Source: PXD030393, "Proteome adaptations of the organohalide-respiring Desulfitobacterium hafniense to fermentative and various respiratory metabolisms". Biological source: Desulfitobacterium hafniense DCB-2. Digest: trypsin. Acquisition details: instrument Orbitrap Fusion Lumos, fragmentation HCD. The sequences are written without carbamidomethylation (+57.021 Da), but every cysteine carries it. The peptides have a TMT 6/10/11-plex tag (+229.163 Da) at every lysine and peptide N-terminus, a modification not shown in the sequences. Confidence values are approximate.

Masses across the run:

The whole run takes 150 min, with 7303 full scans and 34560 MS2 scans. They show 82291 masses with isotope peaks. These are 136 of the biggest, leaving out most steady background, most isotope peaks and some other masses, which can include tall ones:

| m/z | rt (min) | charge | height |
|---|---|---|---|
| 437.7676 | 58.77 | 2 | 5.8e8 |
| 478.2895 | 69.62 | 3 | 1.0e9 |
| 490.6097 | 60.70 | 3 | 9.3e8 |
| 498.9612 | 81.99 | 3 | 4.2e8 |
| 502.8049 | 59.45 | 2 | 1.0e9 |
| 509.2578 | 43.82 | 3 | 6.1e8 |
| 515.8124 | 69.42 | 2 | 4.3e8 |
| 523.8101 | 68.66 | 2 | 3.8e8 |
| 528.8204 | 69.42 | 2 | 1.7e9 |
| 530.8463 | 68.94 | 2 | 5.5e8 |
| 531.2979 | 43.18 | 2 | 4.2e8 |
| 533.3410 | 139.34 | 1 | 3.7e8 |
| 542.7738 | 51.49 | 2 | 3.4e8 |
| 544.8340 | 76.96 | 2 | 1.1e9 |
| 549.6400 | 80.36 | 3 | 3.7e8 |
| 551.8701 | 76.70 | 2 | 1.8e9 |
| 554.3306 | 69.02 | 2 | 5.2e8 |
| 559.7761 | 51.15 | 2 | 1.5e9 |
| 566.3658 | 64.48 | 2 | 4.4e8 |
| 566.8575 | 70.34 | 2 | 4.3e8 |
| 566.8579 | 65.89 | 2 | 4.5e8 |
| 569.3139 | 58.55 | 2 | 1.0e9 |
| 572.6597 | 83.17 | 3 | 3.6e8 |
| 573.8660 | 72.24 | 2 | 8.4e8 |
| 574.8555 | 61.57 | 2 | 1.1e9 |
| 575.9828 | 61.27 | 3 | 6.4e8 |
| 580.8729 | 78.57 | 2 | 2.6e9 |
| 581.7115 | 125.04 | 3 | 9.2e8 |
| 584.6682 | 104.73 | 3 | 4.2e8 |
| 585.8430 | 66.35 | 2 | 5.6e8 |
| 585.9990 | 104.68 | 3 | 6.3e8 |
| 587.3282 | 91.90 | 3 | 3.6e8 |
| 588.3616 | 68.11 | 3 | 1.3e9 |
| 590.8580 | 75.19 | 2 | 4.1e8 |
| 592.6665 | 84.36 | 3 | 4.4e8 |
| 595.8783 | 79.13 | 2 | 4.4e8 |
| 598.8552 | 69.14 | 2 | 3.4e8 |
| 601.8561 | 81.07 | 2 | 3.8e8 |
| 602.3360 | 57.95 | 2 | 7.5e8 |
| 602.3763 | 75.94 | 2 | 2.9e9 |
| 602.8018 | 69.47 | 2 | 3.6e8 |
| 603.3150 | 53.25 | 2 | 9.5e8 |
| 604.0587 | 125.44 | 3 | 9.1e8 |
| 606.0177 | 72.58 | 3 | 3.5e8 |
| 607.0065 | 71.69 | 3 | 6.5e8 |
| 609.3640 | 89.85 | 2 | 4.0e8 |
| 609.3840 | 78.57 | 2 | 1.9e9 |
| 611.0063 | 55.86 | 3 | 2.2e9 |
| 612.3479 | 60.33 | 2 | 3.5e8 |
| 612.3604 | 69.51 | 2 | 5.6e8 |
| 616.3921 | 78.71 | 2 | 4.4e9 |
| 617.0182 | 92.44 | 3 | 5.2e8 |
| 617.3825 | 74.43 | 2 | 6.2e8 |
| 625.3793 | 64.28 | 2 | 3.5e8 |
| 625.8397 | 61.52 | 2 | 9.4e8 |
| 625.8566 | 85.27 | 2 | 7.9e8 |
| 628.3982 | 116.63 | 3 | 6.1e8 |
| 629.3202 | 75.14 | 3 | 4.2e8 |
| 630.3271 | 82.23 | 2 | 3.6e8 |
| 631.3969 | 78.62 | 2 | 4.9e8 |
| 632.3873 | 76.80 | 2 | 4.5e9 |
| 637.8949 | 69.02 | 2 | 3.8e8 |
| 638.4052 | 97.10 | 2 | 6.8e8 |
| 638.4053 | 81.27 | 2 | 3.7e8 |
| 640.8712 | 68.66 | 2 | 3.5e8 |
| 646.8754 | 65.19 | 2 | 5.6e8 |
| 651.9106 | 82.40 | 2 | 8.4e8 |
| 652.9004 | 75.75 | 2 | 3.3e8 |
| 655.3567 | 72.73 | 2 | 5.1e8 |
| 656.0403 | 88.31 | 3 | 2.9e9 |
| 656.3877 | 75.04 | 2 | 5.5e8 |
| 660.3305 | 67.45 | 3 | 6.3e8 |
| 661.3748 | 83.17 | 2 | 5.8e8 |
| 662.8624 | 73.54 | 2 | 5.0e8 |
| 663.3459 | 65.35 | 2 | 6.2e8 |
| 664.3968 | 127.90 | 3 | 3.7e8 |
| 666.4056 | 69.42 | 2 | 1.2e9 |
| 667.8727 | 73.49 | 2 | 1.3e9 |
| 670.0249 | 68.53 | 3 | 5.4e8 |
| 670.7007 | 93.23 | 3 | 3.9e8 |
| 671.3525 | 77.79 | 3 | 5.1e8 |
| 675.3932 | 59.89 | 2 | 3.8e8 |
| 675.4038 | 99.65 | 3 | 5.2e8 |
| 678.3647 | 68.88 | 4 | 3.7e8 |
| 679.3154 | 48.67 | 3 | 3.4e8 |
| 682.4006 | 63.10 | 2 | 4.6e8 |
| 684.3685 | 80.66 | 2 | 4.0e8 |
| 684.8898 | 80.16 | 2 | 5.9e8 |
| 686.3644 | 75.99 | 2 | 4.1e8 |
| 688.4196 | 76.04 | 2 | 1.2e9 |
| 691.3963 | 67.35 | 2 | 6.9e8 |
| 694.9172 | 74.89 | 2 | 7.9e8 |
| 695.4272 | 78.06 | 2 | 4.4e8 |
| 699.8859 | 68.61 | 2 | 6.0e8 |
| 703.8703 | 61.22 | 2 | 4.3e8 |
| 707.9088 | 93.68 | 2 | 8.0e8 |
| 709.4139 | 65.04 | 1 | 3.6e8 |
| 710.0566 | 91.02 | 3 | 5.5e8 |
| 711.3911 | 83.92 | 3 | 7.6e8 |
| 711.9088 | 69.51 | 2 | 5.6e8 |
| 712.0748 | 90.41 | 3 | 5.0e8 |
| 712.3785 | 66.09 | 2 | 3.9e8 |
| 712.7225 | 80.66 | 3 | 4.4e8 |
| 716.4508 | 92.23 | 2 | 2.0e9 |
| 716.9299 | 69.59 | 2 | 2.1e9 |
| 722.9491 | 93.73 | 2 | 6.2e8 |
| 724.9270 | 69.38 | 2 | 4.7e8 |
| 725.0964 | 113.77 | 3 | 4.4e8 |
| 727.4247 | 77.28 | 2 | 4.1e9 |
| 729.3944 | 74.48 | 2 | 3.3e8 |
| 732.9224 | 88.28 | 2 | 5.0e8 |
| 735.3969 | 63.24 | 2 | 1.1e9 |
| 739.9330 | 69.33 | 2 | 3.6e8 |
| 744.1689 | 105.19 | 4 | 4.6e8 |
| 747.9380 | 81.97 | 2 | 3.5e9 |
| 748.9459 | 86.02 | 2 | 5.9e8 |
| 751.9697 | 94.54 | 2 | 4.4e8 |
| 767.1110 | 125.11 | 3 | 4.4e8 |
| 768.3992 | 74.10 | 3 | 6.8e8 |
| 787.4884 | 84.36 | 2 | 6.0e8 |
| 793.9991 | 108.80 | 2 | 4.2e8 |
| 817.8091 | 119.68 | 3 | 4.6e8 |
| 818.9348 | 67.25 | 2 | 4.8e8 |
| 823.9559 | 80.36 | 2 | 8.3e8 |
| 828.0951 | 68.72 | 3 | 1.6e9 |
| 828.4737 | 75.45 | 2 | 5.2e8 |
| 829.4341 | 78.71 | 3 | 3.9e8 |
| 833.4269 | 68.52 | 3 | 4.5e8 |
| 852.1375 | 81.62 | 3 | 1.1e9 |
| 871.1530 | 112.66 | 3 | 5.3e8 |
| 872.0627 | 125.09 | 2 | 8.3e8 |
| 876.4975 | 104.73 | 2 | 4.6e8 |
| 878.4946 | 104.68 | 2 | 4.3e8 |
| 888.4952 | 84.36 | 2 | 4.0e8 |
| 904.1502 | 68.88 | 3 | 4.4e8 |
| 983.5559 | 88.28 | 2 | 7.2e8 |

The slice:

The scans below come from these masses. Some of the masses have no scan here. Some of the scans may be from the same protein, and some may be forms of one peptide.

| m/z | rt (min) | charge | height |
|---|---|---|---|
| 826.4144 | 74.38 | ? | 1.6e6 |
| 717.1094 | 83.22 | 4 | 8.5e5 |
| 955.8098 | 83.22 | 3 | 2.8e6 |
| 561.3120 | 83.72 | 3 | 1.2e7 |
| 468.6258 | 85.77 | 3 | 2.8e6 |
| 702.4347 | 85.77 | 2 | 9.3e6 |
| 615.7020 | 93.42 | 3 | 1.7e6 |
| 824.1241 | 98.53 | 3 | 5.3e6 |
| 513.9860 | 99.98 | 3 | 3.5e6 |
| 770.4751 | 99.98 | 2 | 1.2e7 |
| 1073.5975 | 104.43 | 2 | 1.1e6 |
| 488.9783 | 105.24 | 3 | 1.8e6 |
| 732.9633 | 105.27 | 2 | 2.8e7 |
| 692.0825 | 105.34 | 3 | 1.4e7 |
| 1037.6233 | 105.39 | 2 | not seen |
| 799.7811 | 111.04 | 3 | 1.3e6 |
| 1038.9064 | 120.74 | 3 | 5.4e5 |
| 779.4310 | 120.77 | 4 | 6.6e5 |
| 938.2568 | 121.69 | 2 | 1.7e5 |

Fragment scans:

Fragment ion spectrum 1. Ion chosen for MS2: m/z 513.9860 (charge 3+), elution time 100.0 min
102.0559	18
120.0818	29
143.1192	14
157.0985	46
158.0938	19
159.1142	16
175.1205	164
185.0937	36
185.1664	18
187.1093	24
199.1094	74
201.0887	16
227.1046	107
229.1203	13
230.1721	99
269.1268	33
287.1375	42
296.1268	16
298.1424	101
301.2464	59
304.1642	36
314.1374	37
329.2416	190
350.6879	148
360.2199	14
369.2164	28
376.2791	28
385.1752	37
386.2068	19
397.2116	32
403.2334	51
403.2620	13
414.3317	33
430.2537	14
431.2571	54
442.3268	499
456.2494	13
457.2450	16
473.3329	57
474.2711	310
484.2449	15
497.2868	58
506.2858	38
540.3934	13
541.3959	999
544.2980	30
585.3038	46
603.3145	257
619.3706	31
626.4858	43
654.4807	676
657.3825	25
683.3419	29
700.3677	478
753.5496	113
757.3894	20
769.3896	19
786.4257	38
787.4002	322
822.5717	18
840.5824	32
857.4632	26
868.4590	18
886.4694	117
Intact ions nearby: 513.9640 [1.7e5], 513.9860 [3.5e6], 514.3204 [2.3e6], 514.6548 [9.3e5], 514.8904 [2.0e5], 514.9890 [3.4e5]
Matched peaks: 175.1205 is y1 | 304.1642 is y2 | 403.2334 is y3 | 474.2711 is y4 | 603.3145 is y5 | 700.3677 is y6 | 350.6879 is y6(2+) | 787.4002 is y7 | 886.4694 is y8 | 329.2416 is b1 | 442.3268 is b2 | 541.3959 is b3 | 654.4807 is b4 | 753.5496 is b5 | 840.5824 is b6 | 158.0938 is y1-NH3 | 287.1375 is y2-NH3 | 386.2068 is y3-NH3 | 457.2450 is y4-NH3 | 585.3038 is y5-H2O | 683.3419 is y6-NH3 | 769.3896 is y7-H2O | 868.4590 is y8-H2O | 822.5717 is b6-H2O | 301.2464 is a1 | 414.3317 is a2 | 626.4858 is a4 | 157.0985 is internal SP-CO | 159.1142 is internal VS-CO | 185.0937 is internal SP | 187.1093 is internal VS | 199.1094 is internal PE-CO | 201.0887 is internal EA | 227.1046 is internal PE | 229.1203 is internal VE | 296.1268 is internal SPE-H2O | 298.1424 is internal PEA | 314.1374 is internal SPE | 385.1752 is internal SPEA | 397.2116 is internal PEAV | 102.0559 is imm. E | 230.1721 is tag ion
Suggested sequence: VLVIVSPEAVER 99%
Protein: Hydrogenase expression/formation protein HypE (Dhaf_3633, B8FQW3)

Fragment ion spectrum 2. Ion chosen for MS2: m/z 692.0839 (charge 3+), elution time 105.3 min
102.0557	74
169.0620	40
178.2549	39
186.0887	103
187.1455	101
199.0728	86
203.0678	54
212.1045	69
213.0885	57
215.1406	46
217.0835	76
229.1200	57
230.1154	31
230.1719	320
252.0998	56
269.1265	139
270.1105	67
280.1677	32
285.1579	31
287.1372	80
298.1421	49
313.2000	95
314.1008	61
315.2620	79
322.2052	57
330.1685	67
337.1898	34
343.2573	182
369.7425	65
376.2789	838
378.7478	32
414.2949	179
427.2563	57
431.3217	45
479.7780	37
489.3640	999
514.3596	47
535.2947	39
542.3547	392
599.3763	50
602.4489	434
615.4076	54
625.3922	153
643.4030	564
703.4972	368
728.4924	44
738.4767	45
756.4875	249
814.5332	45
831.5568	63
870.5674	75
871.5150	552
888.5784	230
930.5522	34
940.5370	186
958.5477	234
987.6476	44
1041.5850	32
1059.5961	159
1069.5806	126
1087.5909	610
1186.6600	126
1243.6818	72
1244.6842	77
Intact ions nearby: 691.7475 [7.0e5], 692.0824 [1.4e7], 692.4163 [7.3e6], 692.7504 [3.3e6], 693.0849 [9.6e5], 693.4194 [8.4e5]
Matched peaks: 376.2789 is y1 | 489.3640 is y2 | 602.4489 is y3 | 703.4972 is y4 | 831.5568 is y5 | 888.5784 is y6 | 987.6476 is y7 | 343.2573 is b1 | 414.2949 is b2 | 542.3547 is b3 | 643.4030 is b4 | 756.4875 is b5 | 871.5150 is b6 | 958.5477 is b7 | 1087.5909 is b8 | 1186.6600 is b9 | 1243.6818 is b10 | 814.5332 is y5-NH3 | 870.5674 is y6-H2O | 625.3922 is b4-H2O | 738.4767 is b5-H2O | 940.5370 is b7-H2O | 1069.5806 is b8-H2O | 315.2620 is a1 | 514.3596 is a3 | 615.4076 is a4 | 728.4924 is a5 | 930.5522 is a7 | 1059.5961 is a8 | 186.0887 is internal GQ | 187.1455 is internal TL-CO | 199.0728 is internal SE-H2O | 203.0678 is internal DS | 212.1045 is internal QT-H2O | 215.1406 is internal TL | 217.0835 is internal SE | 229.1200 is internal LD | 230.1154 is internal QT | 269.1265 is internal GQT-H2O | 285.1579 is internal VGQ | 287.1372 is internal GQT | 330.1685 is internal TLD | 102.0557 is imm. E | 230.1719 is tag ion | 1244.6842 is b10 13C
Suggested sequence: IAQTLDSEVGQTLIK 99%
Protein: HEPN domain protein (Dhaf_3857, B8FS85)

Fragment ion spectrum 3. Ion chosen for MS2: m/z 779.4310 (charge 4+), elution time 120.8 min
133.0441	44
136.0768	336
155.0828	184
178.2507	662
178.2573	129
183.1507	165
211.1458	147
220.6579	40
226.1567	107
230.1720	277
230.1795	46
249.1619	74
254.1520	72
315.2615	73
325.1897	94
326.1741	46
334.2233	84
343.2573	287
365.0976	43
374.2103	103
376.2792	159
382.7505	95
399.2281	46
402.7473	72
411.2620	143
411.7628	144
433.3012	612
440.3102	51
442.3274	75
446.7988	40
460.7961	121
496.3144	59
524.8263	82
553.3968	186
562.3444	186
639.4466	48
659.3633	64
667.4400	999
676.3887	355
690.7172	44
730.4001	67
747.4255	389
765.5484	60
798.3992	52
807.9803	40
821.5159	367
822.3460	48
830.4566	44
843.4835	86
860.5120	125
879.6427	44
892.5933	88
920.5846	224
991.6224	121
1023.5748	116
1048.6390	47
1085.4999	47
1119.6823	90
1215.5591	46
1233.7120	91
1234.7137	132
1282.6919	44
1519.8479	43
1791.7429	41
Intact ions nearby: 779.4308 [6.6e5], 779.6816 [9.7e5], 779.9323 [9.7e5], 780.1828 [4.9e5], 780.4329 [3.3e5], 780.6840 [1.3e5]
Matched peaks: 376.2792 is y1 | 433.3012 is y2 | 562.3444 is y3 | 676.3887 is y4 | 747.4255 is y5 | 860.5120 is y6 | 1023.5748 is y7 | 1233.7120 is y9 | 343.2573 is b1 | 440.3102 is b2 | 553.3968 is b3 | 667.4400 is b4 | 821.5159 is b6 | 920.5846 is b7 | 991.6224 is b8 | 1048.6390 is b9 | 1119.6823 is b10 | 659.3633 is y4-NH3 | 730.4001 is y5-NH3 | 843.4835 is y6-NH3 | 315.2615 is a1 | 639.4466 is a4 | 892.5933 is a7 | 155.0828 is internal PG | 183.1507 is internal PL-CO | 211.1458 is internal PL | 254.1520 is internal PGV | 325.1897 is internal PLN | 326.1741 is internal LDP | 365.0976 is internal CGM[Oxidation] | 374.2103 is internal PLY | 399.2281 is internal LGLD | 133.0441 is imm. C(cam) | 136.0768 is imm. Y | 230.1720 is tag ion | 1234.7137 is y9 13C
Suggested sequence: LPLNPGVAGACGM[Oxidation]LGLDPLYLANEGK 99%
Protein: Hydrogenase expression/formation protein HypE (Dhaf_3633, B8FQW3)

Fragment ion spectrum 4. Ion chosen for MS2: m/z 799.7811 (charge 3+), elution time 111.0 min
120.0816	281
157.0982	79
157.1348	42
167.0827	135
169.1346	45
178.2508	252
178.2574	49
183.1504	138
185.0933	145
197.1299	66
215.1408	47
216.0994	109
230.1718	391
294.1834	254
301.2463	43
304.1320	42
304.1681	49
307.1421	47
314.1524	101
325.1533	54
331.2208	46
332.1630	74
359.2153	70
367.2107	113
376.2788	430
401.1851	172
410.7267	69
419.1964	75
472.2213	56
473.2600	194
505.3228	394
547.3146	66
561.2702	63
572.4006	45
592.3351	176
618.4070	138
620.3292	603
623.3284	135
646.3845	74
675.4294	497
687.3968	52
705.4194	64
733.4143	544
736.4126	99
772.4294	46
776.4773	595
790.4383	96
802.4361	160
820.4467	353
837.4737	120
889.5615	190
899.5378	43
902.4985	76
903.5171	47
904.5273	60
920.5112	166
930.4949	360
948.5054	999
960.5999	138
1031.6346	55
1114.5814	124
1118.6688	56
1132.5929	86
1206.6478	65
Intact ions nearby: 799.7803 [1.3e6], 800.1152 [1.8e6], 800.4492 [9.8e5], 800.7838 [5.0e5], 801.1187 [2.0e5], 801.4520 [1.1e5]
Matched peaks: 376.2788 is y1 | 505.3228 is y2 | 618.4070 is y3 | 675.4294 is y4 | 776.4773 is y5 | 889.5615 is y6 | 960.5999 is y7 | 1031.6346 is y8 | 1118.6688 is y9 | 359.2153 is b1 | 473.2600 is b2 | 620.3292 is b3 | 733.4143 is b4 | 820.4467 is b5 | 948.5054 is b6 | 1132.5929 is b8 | 802.4361 is b5-H2O | 930.4949 is b6-H2O | 1114.5814 is b8-H2O | 331.2208 is a1 | 592.3351 is a3 | 705.4194 is a4 | 920.5112 is a6 | 157.0982 is internal PS-CO | 167.0827 is internal PS-H2O | 185.0933 is internal PS | 197.1299 is internal IT-H2O | 215.1408 is internal IT | 216.0994 is internal SQ | 314.1524 is internal PSF-H2O | 332.1630 is internal PSF | 419.1964 is internal PSFS | 561.2702 is internal PSFSAA | 120.0816 is imm. F | 230.1718 is tag ion
Suggested sequence: ENFISQPSFSAAITGLEK 99%
Protein: Transcriptional regulator, LysR family (Dhaf_2038, B8FRG0)

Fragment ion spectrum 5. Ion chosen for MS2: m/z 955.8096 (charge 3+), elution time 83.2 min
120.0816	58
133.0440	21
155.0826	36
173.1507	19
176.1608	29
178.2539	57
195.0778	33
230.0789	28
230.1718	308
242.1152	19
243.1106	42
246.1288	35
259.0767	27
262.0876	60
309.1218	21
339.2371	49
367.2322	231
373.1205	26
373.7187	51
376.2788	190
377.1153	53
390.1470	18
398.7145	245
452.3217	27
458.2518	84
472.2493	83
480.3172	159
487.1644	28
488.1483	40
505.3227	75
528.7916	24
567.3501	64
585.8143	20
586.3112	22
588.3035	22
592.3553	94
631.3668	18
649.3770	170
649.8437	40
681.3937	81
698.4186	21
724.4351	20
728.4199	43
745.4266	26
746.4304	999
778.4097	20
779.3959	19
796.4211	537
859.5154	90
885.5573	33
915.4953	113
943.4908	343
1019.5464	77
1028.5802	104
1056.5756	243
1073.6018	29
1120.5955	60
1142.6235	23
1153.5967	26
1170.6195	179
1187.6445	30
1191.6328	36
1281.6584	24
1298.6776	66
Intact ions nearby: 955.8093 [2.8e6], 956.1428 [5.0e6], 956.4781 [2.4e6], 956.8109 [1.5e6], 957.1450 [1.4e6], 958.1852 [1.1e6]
Matched peaks: 376.2788 is y1 | 505.3227 is y2 | 592.3553 is y3 | 649.3770 is y4 | 746.4304 is y5 | 373.7187 is y5(2+) | 859.5154 is y6 | 1019.5464 is y7 | 1120.5955 is y8 | 1191.6328 is y9 | 367.2322 is b1 | 480.3172 is b2 | 567.3501 is b3 | 681.3937 is b4 | 796.4211 is b5 | 398.7145 is b5(2+) | 943.4908 is b6 | 472.2493 is b6(2+) | 1056.5756 is b7 | 528.7916 is b7(2+) | 1170.6195 is b8 | 585.8143 is b8(2+) | 1298.6776 is b9 | 649.8437 is b9(2+) | 631.3668 is y4-H2O | 728.4199 is y5-H2O | 778.4097 is b5-H2O | 779.3959 is b5-NH3 | 1153.5967 is b8-NH3 | 1281.6584 is b9-NH3 | 339.2371 is a1 | 452.3217 is a2 | 915.4953 is a6 | 1028.5802 is a7 | 1142.6235 is a8 | 155.0826 is internal PG | 230.0789 is internal ND | 242.1152 is internal PGS | 243.1106 is internal NQ | 262.0876 is internal M[Oxidation]N | 377.1153 is internal M[Oxidation]ND | 390.1470 is internal NQM[Oxidation] | 120.0816 is imm. F | 133.0440 is imm. C(cam) | 230.1718 is tag ion | 586.3112 is b8(2+) 13C
Suggested sequence: HLSNDFLNQM[Oxidation]NDATCLPGSEK 99%
Protein: Hydrogenase expression/formation protein HypE (Dhaf_3633, B8FQW3)

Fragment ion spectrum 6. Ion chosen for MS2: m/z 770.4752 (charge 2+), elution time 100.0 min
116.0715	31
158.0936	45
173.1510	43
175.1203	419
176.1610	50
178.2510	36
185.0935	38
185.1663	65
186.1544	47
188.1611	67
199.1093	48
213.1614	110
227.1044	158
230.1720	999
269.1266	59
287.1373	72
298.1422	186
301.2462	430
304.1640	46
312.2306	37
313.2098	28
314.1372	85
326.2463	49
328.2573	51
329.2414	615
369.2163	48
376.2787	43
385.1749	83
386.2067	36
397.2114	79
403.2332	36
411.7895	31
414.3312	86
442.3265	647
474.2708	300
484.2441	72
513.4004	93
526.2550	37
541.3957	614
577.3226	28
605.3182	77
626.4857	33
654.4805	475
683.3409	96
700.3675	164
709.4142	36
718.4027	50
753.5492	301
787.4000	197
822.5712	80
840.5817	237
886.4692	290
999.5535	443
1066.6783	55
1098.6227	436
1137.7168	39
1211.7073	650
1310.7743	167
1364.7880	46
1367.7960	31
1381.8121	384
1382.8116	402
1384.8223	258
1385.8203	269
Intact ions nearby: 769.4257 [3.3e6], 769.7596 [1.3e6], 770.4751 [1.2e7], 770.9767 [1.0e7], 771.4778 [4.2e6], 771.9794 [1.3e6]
Same neutral mass as scan 1, in a different charge state and at about the same time. The peaks in common include scan 1's b6, y1, y2, y3, y4, y6, y7 and y8.
Matched peaks: 175.1203 is y1 | 304.1640 is y2 | 403.2332 is y3 | 474.2708 is y4 | 700.3675 is y6 | 787.4000 is y7 | 886.4692 is y8 | 999.5535 is y9 | 1098.6227 is y10 | 1211.7073 is y11 | 329.2414 is b1 | 442.3265 is b2 | 541.3957 is b3 | 654.4805 is b4 | 753.5492 is b5 | 840.5817 is b6 | 1066.6783 is b8 | 1137.7168 is b9 | 158.0936 is y1-NH3 | 287.1373 is y2-NH3 | 386.2067 is y3-NH3 | 683.3409 is y6-NH3 | 822.5712 is b6-H2O | 301.2462 is a1 | 414.3312 is a2 | 513.4004 is a3 | 626.4857 is a4 | 185.0935 is internal SP | 185.1663 is internal LV-CO | 199.1093 is internal PE-CO | 213.1614 is internal LV | 227.1044 is internal PE | 298.1422 is internal PEA | 312.2306 is internal VIV | 314.1372 is internal SPE | 326.2463 is internal LVI | 385.1749 is internal SPEA | 397.2114 is internal PEAV | 526.2550 is internal PEAVE | 230.1720 is tag ion
Suggested sequence: VLVIVSPEAVER 99%
Protein: Hydrogenase expression/formation protein HypE (Dhaf_3633, B8FQW3)

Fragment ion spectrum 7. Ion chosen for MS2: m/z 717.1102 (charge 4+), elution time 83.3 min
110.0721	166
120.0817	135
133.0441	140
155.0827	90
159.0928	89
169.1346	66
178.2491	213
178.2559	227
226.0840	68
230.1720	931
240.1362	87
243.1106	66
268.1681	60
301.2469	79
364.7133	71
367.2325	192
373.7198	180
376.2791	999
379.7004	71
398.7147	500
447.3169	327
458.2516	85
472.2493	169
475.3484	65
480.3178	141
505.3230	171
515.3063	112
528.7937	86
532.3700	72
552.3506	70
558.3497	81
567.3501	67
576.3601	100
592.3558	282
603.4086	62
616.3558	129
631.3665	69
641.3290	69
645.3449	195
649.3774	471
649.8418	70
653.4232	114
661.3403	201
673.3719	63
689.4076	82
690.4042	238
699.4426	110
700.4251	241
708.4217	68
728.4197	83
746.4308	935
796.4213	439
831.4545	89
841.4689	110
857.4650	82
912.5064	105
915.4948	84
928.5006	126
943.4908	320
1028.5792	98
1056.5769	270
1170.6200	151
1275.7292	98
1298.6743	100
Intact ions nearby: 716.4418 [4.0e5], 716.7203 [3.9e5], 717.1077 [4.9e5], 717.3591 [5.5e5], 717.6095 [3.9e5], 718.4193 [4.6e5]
Same neutral mass as scan 5, in a different charge state and at about the same time. Shared peaks include that scan's b9, b9(2+), y1, y2, y3, y4, y5 and y5(2+).
Matched peaks: 376.2791 is y1 | 505.3230 is y2 | 592.3558 is y3 | 649.3774 is y4 | 746.4308 is y5 | 373.7198 is y5(2+) | 367.2325 is b1 | 480.3178 is b2 | 567.3501 is b3 | 796.4213 is b5 | 398.7147 is b5(2+) | 943.4908 is b6 | 472.2493 is b6(2+) | 1056.5769 is b7 | 528.7937 is b7(2+) | 1170.6200 is b8 | 1298.6743 is b9 | 649.8418 is b9(2+) | 631.3665 is y4-H2O | 728.4197 is y5-H2O | 364.7133 is y5-H2O(2+) | 641.3290 is b9-NH3(2+) | 915.4948 is a6 | 1028.5792 is a7 | 155.0827 is internal PG | 243.1106 is internal NQ | 268.1681 is internal LPG | 110.0721 is imm. H | 120.0817 is imm. F | 133.0441 is imm. C(cam) | 230.1720 is tag ion
Suggested sequence: HLSNDFLNQM[Oxidation]NDATCLPGSEK 99%
Protein: Hydrogenase expression/formation protein HypE (Dhaf_3633, B8FQW3)

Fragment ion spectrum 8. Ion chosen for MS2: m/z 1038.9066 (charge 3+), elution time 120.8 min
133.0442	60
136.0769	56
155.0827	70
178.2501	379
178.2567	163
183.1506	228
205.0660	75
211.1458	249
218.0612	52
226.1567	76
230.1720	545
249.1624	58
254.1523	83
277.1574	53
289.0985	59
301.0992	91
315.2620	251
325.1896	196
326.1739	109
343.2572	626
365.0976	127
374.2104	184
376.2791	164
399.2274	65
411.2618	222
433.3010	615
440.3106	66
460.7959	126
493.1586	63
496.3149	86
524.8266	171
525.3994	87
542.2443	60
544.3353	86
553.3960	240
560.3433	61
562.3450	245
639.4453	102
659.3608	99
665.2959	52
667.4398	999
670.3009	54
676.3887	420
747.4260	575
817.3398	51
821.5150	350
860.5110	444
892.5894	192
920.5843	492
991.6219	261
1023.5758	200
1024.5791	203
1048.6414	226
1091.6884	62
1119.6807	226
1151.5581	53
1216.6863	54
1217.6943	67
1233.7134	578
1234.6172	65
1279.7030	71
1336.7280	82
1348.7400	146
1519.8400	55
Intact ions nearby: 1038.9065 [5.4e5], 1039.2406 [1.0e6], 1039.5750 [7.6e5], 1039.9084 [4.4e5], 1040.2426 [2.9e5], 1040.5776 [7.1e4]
The same neutral mass as scan 3, in a different charge state and at about the same time. Shared peaks include that scan's y1, y2, y3, y4, y5, y6, y7 and y9.
Matched peaks: 376.2791 is y1 | 433.3010 is y2 | 562.3450 is y3 | 676.3887 is y4 | 747.4260 is y5 | 860.5110 is y6 | 1023.5758 is y7 | 1233.7134 is y9 | 1348.7400 is y10 | 343.2572 is b1 | 440.3106 is b2 | 553.3960 is b3 | 667.4398 is b4 | 821.5150 is b6 | 920.5843 is b7 | 991.6219 is b8 | 1048.6414 is b9 | 1119.6807 is b10 | 1279.7030 is b11 | 1336.7280 is b12 | 544.3353 is y3-H2O | 659.3608 is y4-NH3 | 1216.6863 is y9-NH3 | 315.2620 is a1 | 525.3994 is a3 | 639.4453 is a4 | 892.5894 is a7 | 1091.6884 is a10 | 155.0827 is internal PG | 183.1506 is internal PL-CO | 205.0660 is internal GM[Oxidation] | 211.1458 is internal PL | 218.0612 is internal CG | 249.1624 is internal LY-CO | 254.1523 is internal PGV | 277.1574 is internal LY | 289.0985 is internal GAC | 325.1896 is internal PLN | 326.1739 is internal LDP | 365.0976 is internal CGM[Oxidation] | 374.2104 is internal PLY | 399.2274 is internal LGLD | 133.0442 is imm. C(cam) | 136.0769 is imm. Y | 230.1720 is tag ion | 1024.5791 is y7 13C | 1217.6943 is y9-NH3 13C
Suggested sequence: LPLNPGVAGACGM[Oxidation]LGLDPLYLANEGK 99%
Protein: Hydrogenase expression/formation protein HypE (Dhaf_3633, B8FQW3)

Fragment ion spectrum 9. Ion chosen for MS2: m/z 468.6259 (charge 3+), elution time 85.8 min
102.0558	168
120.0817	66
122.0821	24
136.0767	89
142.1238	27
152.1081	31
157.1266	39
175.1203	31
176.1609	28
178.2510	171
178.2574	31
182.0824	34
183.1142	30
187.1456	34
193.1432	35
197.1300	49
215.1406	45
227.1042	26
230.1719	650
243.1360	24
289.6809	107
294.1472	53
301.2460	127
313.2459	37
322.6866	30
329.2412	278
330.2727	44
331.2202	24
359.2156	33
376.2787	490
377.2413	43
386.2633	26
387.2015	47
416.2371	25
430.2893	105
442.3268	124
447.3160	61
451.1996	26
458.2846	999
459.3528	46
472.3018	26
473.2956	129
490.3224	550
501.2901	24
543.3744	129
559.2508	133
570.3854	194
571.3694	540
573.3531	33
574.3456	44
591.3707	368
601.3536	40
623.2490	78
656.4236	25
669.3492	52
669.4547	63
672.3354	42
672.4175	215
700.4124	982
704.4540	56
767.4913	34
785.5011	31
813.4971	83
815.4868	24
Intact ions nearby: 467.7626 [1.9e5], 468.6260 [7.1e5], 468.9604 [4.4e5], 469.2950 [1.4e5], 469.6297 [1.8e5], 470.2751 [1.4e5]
Matched peaks: 376.2787 is y1 | 490.3224 is y2 | 591.3707 is y3 | 704.4540 is y4 | 359.2156 is y7(3+) | 329.2412 is b1 | 458.2846 is b2 | 571.3694 is b3 | 700.4124 is b4 | 813.4971 is b5 | 473.2956 is y2-NH3 | 574.3456 is y3-NH3 | 815.4868 is y5-H2O | 301.2460 is a1 | 430.2893 is a2 | 543.3744 is a3 | 672.4175 is a4 | 785.5011 is a5 | 187.1456 is internal LT-CO | 197.1300 is internal LT-H2O | 215.1406 is internal LT | 243.1360 is internal EI | 102.0558 is imm. E | 230.1719 is tag ion
Suggested sequence: VEIELTNK 99%
Protein: Transcriptional regulator, Crp/Fnr family (Dhaf_0687, B8FVW5)

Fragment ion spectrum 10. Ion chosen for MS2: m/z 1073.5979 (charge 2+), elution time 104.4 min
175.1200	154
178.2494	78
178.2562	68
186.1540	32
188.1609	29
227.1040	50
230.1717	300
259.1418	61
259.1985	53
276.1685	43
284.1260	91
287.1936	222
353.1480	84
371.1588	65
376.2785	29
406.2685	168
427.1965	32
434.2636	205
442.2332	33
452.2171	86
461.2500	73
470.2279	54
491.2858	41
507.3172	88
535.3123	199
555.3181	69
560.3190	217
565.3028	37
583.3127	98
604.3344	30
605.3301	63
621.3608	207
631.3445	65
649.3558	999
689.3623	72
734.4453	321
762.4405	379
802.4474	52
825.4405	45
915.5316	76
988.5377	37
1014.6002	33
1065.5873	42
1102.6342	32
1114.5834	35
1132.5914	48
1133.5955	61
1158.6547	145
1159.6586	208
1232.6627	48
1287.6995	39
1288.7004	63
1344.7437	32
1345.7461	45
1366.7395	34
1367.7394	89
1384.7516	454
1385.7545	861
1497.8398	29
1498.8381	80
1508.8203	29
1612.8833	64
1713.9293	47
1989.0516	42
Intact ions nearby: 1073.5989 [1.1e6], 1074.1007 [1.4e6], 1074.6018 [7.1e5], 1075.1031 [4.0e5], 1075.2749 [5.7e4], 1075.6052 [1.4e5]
Matched peaks: 175.1200 is y1 | 276.1685 is y2 | 461.2500 is y4 | 560.3190 is y5 | 689.3623 is y6 | 802.4474 is y7 | 915.5316 is y8 | 1014.6002 is y9 | 1158.6547 is y11 | 1287.6995 is y12 | 1384.7516 is y13 | 1497.8398 is y14 | 287.1936 is b1 | 434.2636 is b2 | 535.3123 is b3 | 649.3558 is b4 | 762.4405 is b5 | 988.5377 is b7 | 1132.5914 is b9 | 1344.7437 is b11 | 259.1418 is y2-NH3 | 1366.7395 is y13-H2O | 631.3445 is b4-H2O | 1114.5834 is b9-H2O | 259.1985 is a1 | 406.2685 is a2 | 507.3172 is a3 | 621.3608 is a4 | 734.4453 is a5 | 227.1040 is internal PE | 284.1260 is internal PEG | 371.1588 is internal PEGS | 470.2279 is internal PEGSV | 583.3127 is internal PEGSVL | 230.1717 is tag ion | 1133.5955 is b9 13C | 1159.6586 is y11 13C | 1345.7461 is b11 13C
Suggested sequence: GFTNIPEGSVLIEVGQTR 99%
Protein: Ribonuclease PH (rph, B8FVJ2)

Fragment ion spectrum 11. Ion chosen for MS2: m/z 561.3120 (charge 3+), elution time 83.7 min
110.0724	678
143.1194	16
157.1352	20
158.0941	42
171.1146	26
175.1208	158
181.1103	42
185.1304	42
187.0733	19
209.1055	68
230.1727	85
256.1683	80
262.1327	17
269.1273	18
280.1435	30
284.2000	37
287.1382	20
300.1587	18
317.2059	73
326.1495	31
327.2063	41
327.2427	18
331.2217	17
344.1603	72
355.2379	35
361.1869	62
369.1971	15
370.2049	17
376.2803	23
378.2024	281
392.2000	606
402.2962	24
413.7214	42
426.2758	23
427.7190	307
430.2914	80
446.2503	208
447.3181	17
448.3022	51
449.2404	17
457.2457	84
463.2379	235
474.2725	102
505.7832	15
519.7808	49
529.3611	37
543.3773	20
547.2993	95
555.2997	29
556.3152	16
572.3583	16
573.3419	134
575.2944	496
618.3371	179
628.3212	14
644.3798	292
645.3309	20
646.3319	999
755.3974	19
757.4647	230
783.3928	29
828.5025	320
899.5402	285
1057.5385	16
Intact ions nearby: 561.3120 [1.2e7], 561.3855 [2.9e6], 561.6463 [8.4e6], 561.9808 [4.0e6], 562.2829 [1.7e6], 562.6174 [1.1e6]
Matched peaks: 175.1208 is y1 | 361.1869 is y3 | 474.2725 is y4 | 573.3419 is y5 | 644.3798 is y6 | 757.4647 is y7 | 828.5025 is y8 | 899.5402 is y9 | 331.2217 is b1 | 446.2503 is b2 | 575.2944 is b3 | 646.3319 is b4 | 783.3928 is b5 | 392.2000 is b5(2+) | 427.7190 is b6(2+) | 463.2379 is b7(2+) | 519.7808 is b8(2+) | 555.2997 is b9(2+) | 158.0941 is y1-NH3 | 287.1382 is y2-NH3 | 344.1603 is y3-NH3 | 457.2457 is y4-NH3 | 556.3152 is y5-NH3 | 628.3212 is b4-H2O | 547.2993 is a3 | 618.3371 is a4 | 755.3974 is a5 | 143.1194 is internal AV-CO | 157.1352 is internal AL-CO | 171.1146 is internal AV | 181.1103 is internal AH-CO | 185.1304 is internal AL | 187.0733 is internal GE | 209.1055 is internal AH | 256.1683 is internal AAL | 280.1435 is internal AHA | 284.2000 is internal LAV | 300.1587 is internal LGE | 327.2063 is internal AALA | 355.2379 is internal ALAV | 110.0724 is imm. H | 230.1727 is tag ion
Suggested sequence: TDEAHAALAVLGER 99%
Protein: Farnesyl diphosphate synthase (Dhaf_3491, B8FQ48)

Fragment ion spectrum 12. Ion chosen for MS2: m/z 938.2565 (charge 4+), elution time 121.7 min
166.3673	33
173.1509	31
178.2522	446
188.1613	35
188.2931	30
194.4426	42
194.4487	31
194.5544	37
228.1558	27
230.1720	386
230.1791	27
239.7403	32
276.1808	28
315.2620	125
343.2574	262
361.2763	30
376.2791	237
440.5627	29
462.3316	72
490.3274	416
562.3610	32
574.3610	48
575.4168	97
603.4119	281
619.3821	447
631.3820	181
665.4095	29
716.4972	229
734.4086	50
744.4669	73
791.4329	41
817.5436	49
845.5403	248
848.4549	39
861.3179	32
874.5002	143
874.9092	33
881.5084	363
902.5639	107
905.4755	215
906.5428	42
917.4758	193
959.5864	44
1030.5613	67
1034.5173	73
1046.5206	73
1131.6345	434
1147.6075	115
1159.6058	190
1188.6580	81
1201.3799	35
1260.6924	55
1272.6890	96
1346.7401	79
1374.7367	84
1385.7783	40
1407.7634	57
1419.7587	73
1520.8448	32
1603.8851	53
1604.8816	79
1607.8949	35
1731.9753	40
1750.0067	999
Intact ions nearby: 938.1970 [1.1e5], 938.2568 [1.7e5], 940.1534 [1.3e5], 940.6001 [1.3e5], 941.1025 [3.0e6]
Matched peaks: no ion series assigned
Suggested sequence: not identified

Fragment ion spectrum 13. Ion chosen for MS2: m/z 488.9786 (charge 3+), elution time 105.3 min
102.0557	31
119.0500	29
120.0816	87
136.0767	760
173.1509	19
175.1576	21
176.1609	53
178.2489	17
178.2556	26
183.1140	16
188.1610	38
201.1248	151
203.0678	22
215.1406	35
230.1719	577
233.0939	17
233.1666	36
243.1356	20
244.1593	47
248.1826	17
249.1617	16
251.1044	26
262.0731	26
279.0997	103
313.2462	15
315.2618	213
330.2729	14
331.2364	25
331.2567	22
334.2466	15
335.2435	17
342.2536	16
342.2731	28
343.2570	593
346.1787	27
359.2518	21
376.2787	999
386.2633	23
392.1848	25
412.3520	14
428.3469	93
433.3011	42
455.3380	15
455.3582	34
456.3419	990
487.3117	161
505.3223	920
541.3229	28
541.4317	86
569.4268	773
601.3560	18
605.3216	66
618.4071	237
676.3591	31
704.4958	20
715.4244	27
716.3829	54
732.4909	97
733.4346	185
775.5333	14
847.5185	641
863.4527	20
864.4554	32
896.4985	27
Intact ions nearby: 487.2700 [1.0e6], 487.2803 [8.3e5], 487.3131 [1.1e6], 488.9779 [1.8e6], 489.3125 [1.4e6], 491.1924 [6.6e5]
Matched peaks: 376.2787 is y1 | 505.3223 is y2 | 618.4071 is y3 | 733.4346 is y4 | 896.4985 is y5 | 343.2570 is b1 | 456.3419 is b2 | 569.4268 is b3 | 732.4909 is b4 | 847.5185 is b5 | 359.2518 is y1-NH3 | 487.3117 is y2-H2O | 244.1593 is y2-H2O(2+) | 715.4244 is y4-H2O | 315.2618 is a1 | 428.3469 is a2 | 541.4317 is a3 | 704.4958 is a4 | 215.1406 is internal LE-CO | 243.1356 is internal LE | 251.1044 is internal YD-CO | 279.0997 is internal YD | 392.1848 is internal IYD | 102.0557 is imm. E | 136.0767 is imm. Y | 230.1719 is tag ion
Suggested sequence: IIIYDLEK 99%
Protein: Transcriptional regulator, Crp/Fnr family (Dhaf_0687, B8FVW5)

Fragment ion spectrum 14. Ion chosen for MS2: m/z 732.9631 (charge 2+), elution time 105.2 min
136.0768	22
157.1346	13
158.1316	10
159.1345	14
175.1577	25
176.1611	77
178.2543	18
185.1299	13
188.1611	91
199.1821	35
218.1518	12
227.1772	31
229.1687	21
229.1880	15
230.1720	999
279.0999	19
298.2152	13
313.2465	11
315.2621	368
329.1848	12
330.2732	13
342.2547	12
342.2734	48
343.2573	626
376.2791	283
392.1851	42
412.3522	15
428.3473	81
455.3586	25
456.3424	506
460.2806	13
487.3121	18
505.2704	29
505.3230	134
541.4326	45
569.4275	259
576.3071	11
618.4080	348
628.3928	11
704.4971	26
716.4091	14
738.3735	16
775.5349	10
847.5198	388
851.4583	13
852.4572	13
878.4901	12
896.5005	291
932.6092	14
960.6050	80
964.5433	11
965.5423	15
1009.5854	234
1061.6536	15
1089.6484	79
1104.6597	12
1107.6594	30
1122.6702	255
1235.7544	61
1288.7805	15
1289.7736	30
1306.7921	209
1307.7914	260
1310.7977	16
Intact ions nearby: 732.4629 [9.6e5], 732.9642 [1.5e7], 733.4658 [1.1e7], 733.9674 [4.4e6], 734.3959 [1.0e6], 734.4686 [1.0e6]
The same neutral mass as scan 13, in a different charge state and at about the same time. Shared peaks include scan 13's b1, b2, b3, b5, y1, y2, y3 and y5.
Matched peaks: 376.2791 is y1 | 505.3230 is y2 | 618.4080 is y3 | 896.5005 is y5 | 1009.5854 is y6 | 1122.6702 is y7 | 343.2573 is b1 | 456.3424 is b2 | 569.4275 is b3 | 847.5198 is b5 | 960.6050 is b6 | 1089.6484 is b7 | 487.3121 is y2-H2O | 716.4091 is y4-NH3 | 878.4901 is y5-H2O | 1104.6597 is y7-H2O | 315.2621 is a1 | 428.3473 is a2 | 541.4326 is a3 | 932.6092 is a6 | 1061.6536 is a7 | 199.1821 is internal II-CO | 227.1772 is internal II | 279.0999 is internal YD | 392.1851 is internal IYD | 505.2704 is internal IIYD | 136.0768 is imm. Y | 230.1720 is tag ion
Suggested sequence: IIIYDLEK 99%
Protein: Transcriptional regulator, Crp/Fnr family (Dhaf_0687, B8FVW5)

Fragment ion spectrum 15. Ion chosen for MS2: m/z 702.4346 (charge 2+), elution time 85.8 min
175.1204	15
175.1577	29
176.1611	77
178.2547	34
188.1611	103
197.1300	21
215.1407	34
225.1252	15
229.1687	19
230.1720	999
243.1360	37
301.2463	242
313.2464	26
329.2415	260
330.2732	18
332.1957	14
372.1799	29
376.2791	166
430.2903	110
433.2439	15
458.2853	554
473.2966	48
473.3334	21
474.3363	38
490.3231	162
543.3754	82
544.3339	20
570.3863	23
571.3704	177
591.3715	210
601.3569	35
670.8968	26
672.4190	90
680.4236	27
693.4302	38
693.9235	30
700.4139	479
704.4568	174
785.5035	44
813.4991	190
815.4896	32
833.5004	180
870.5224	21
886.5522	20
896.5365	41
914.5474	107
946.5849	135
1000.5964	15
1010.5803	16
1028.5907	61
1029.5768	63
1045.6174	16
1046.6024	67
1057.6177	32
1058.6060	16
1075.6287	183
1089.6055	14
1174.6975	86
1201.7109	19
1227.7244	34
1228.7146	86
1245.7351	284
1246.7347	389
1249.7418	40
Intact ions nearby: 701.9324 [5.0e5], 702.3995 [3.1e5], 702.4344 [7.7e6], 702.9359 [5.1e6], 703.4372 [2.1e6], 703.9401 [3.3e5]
Same neutral mass as scan 9, at another charge and at about the same time. Recurring here: that scan's b2, b3, b4, b5, y1, y2, y3 and y4.
Matched peaks: 376.2791 is y1 | 490.3231 is y2 | 591.3715 is y3 | 704.4568 is y4 | 833.5004 is y5 | 946.5849 is y6 | 1075.6287 is y7 | 329.2415 is b1 | 458.2853 is b2 | 571.3704 is b3 | 700.4139 is b4 | 813.4991 is b5 | 914.5474 is b6 | 1028.5907 is b7 | 473.2966 is y2-NH3 | 815.4896 is y5-H2O | 1057.6177 is y7-H2O | 1058.6060 is y7-NH3 | 896.5365 is b6-H2O | 1010.5803 is b7-H2O | 301.2463 is a1 | 430.2903 is a2 | 543.3754 is a3 | 672.4190 is a4 | 785.5035 is a5 | 886.5522 is a6 | 1000.5964 is a7 | 693.4302 is precursor-H2O(2+) | 693.9235 is precursor-NH3(2+) | 197.1300 is internal LT-H2O | 215.1407 is internal LT | 225.1252 is internal EI-H2O | 243.1360 is internal EI | 372.1799 is internal EIE | 230.1720 is tag ion
Suggested sequence: VEIELTNK 99%
Protein: Transcriptional regulator, Crp/Fnr family (Dhaf_0687, B8FVW5)

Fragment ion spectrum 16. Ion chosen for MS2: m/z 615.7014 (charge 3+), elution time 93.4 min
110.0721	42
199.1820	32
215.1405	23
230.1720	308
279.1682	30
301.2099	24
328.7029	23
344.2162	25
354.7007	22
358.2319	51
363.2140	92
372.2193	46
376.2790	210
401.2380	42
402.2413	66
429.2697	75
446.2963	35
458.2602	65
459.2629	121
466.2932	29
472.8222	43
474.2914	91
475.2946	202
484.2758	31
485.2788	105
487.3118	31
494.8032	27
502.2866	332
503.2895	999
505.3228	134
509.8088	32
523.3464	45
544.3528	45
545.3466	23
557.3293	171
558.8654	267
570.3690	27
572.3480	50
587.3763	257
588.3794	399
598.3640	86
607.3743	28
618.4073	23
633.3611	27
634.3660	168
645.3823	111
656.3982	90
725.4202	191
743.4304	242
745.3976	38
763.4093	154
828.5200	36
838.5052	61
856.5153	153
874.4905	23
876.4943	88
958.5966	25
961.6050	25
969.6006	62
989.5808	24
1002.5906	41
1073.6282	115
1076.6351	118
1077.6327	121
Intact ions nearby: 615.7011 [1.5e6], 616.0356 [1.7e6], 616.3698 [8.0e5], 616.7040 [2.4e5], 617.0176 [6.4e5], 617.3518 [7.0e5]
Matched peaks: 376.2790 is y1 | 505.3228 is y2 | 634.3660 is y3 | 763.4093 is y4 | 876.4943 is y5 | 989.5808 is y6 | 358.2319 is b1 | 429.2697 is b2 | 557.3293 is b3 | 656.3982 is b4 | 743.4304 is b5 | 856.5153 is b6 | 969.6006 is b7 | 487.3118 is y2-H2O | 745.3976 is y4-H2O | 725.4202 is b5-H2O | 838.5052 is b6-H2O | 828.5200 is a6 | 230.1720 is tag ion
Suggested sequence: QAQVSILLEEEK 99%
Protein: Hydrogenase expression/formation protein HypE (Dhaf_3633, B8FQW3)

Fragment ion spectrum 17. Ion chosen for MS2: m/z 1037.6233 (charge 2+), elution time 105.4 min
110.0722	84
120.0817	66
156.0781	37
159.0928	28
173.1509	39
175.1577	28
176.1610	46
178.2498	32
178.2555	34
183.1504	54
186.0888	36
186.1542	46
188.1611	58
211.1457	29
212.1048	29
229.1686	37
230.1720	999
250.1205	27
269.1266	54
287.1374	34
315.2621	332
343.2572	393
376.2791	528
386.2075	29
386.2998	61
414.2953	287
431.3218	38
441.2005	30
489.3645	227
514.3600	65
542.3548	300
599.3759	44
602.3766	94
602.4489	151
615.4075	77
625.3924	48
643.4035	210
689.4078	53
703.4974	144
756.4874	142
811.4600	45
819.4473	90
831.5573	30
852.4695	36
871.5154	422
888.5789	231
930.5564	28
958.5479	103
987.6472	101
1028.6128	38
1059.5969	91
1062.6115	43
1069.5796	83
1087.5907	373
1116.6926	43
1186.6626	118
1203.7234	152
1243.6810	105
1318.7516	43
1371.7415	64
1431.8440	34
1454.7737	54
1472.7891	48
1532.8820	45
The same neutral mass as scan 2, at another charge and at about the same time. The peaks in common include scan 2's b10, y1, y2, y3, y4, y5, y6 and y7.
Matched peaks: 376.2791 is y1 | 489.3645 is y2 | 602.4489 is y3 | 703.4974 is y4 | 831.5573 is y5 | 888.5789 is y6 | 987.6472 is y7 | 1116.6926 is y8 | 1203.7234 is y9 | 1318.7516 is y10 | 1431.8440 is y11 | 1532.8820 is y12 | 343.2572 is b1 | 414.2953 is b2 | 542.3548 is b3 | 643.4035 is b4 | 756.4874 is b5 | 871.5154 is b6 | 958.5479 is b7 | 1087.5907 is b8 | 1186.6626 is b9 | 1243.6810 is b10 | 1371.7415 is b11 | 1472.7891 is b12 | 625.3924 is b4-H2O | 1069.5796 is b8-H2O | 1454.7737 is b12-H2O | 315.2621 is a1 | 386.2998 is a2 | 514.3600 is a3 | 615.4075 is a4 | 930.5564 is a7 | 1059.5969 is a8 | 1028.6128 is precursor-H2O(2+) | 186.0888 is internal GQ | 269.1266 is internal GQT-H2O | 287.1374 is internal GQT | 386.2075 is internal VGQT | 230.1720 is tag ion
Suggested sequence: IAQTLDSEVGQTLIK 99%
Protein: HEPN domain protein (Dhaf_3857, B8FS85)

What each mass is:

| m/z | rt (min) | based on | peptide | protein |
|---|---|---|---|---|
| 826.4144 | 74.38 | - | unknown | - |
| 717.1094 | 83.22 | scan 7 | HLSNDFLNQM[Oxidation]NDATCLPGSEK | Hydrogenase expression/formation protein HypE (B8FQW3) |
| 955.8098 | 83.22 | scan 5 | HLSNDFLNQM[Oxidation]NDATCLPGSEK | Hydrogenase expression/formation protein HypE (B8FQW3) |
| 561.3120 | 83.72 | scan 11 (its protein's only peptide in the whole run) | TDEAHAALAVLGER | Farnesyl diphosphate synthase (B8FQ48) (rests on one peptide) |
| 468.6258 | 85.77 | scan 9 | VEIELTNK | Transcriptional regulator, Crp/Fnr family (B8FVW5) |
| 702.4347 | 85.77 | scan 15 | VEIELTNK | Transcriptional regulator, Crp/Fnr family (B8FVW5) |
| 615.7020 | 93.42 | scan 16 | QAQVSILLEEEK | Hydrogenase expression/formation protein HypE (B8FQW3) |
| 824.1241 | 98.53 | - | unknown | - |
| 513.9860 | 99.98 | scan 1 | VLVIVSPEAVER | Hydrogenase expression/formation protein HypE (B8FQW3) |
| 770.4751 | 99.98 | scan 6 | VLVIVSPEAVER | Hydrogenase expression/formation protein HypE (B8FQW3) |
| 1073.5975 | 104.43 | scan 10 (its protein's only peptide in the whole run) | GFTNIPEGSVLIEVGQTR | rph (rests on one peptide) |
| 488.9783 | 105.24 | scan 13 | IIIYDLEK | Transcriptional regulator, Crp/Fnr family (B8FVW5) |
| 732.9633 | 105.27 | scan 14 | IIIYDLEK | Transcriptional regulator, Crp/Fnr family (B8FVW5) |
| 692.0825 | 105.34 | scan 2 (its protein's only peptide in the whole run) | IAQTLDSEVGQTLIK | HEPN domain protein (B8FS85) (rests on one peptide) |
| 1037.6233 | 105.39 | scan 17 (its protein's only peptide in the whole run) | IAQTLDSEVGQTLIK | HEPN domain protein (B8FS85) (rests on one peptide) |
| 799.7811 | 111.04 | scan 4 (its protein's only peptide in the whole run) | ENFISQPSFSAAITGLEK | Transcriptional regulator, LysR family (B8FRG0) (rests on one peptide) |
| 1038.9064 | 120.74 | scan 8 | LPLNPGVAGACGM[Oxidation]LGLDPLYLANEGK | Hydrogenase expression/formation protein HypE (B8FQW3) |
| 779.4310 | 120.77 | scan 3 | LPLNPGVAGACGM[Oxidation]LGLDPLYLANEGK | Hydrogenase expression/formation protein HypE (B8FQW3) |
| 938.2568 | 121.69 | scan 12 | unknown | - |

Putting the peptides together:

- Scans 1, 3, 5, 6, 7, 8 and 16: 4 peptides of Hydrogenase expression/formation protein HypE (Dhaf_3633, B8FQW3). These scans cover residues 26-46 and 229-278 of its 330 residues.
- Scans 9, 13, 14 and 15: 2 peptides of Transcriptional regulator, Crp/Fnr family (Dhaf_0687, B8FVW5). These scans cover residues 170-177 and 210-217 of its 228 residues.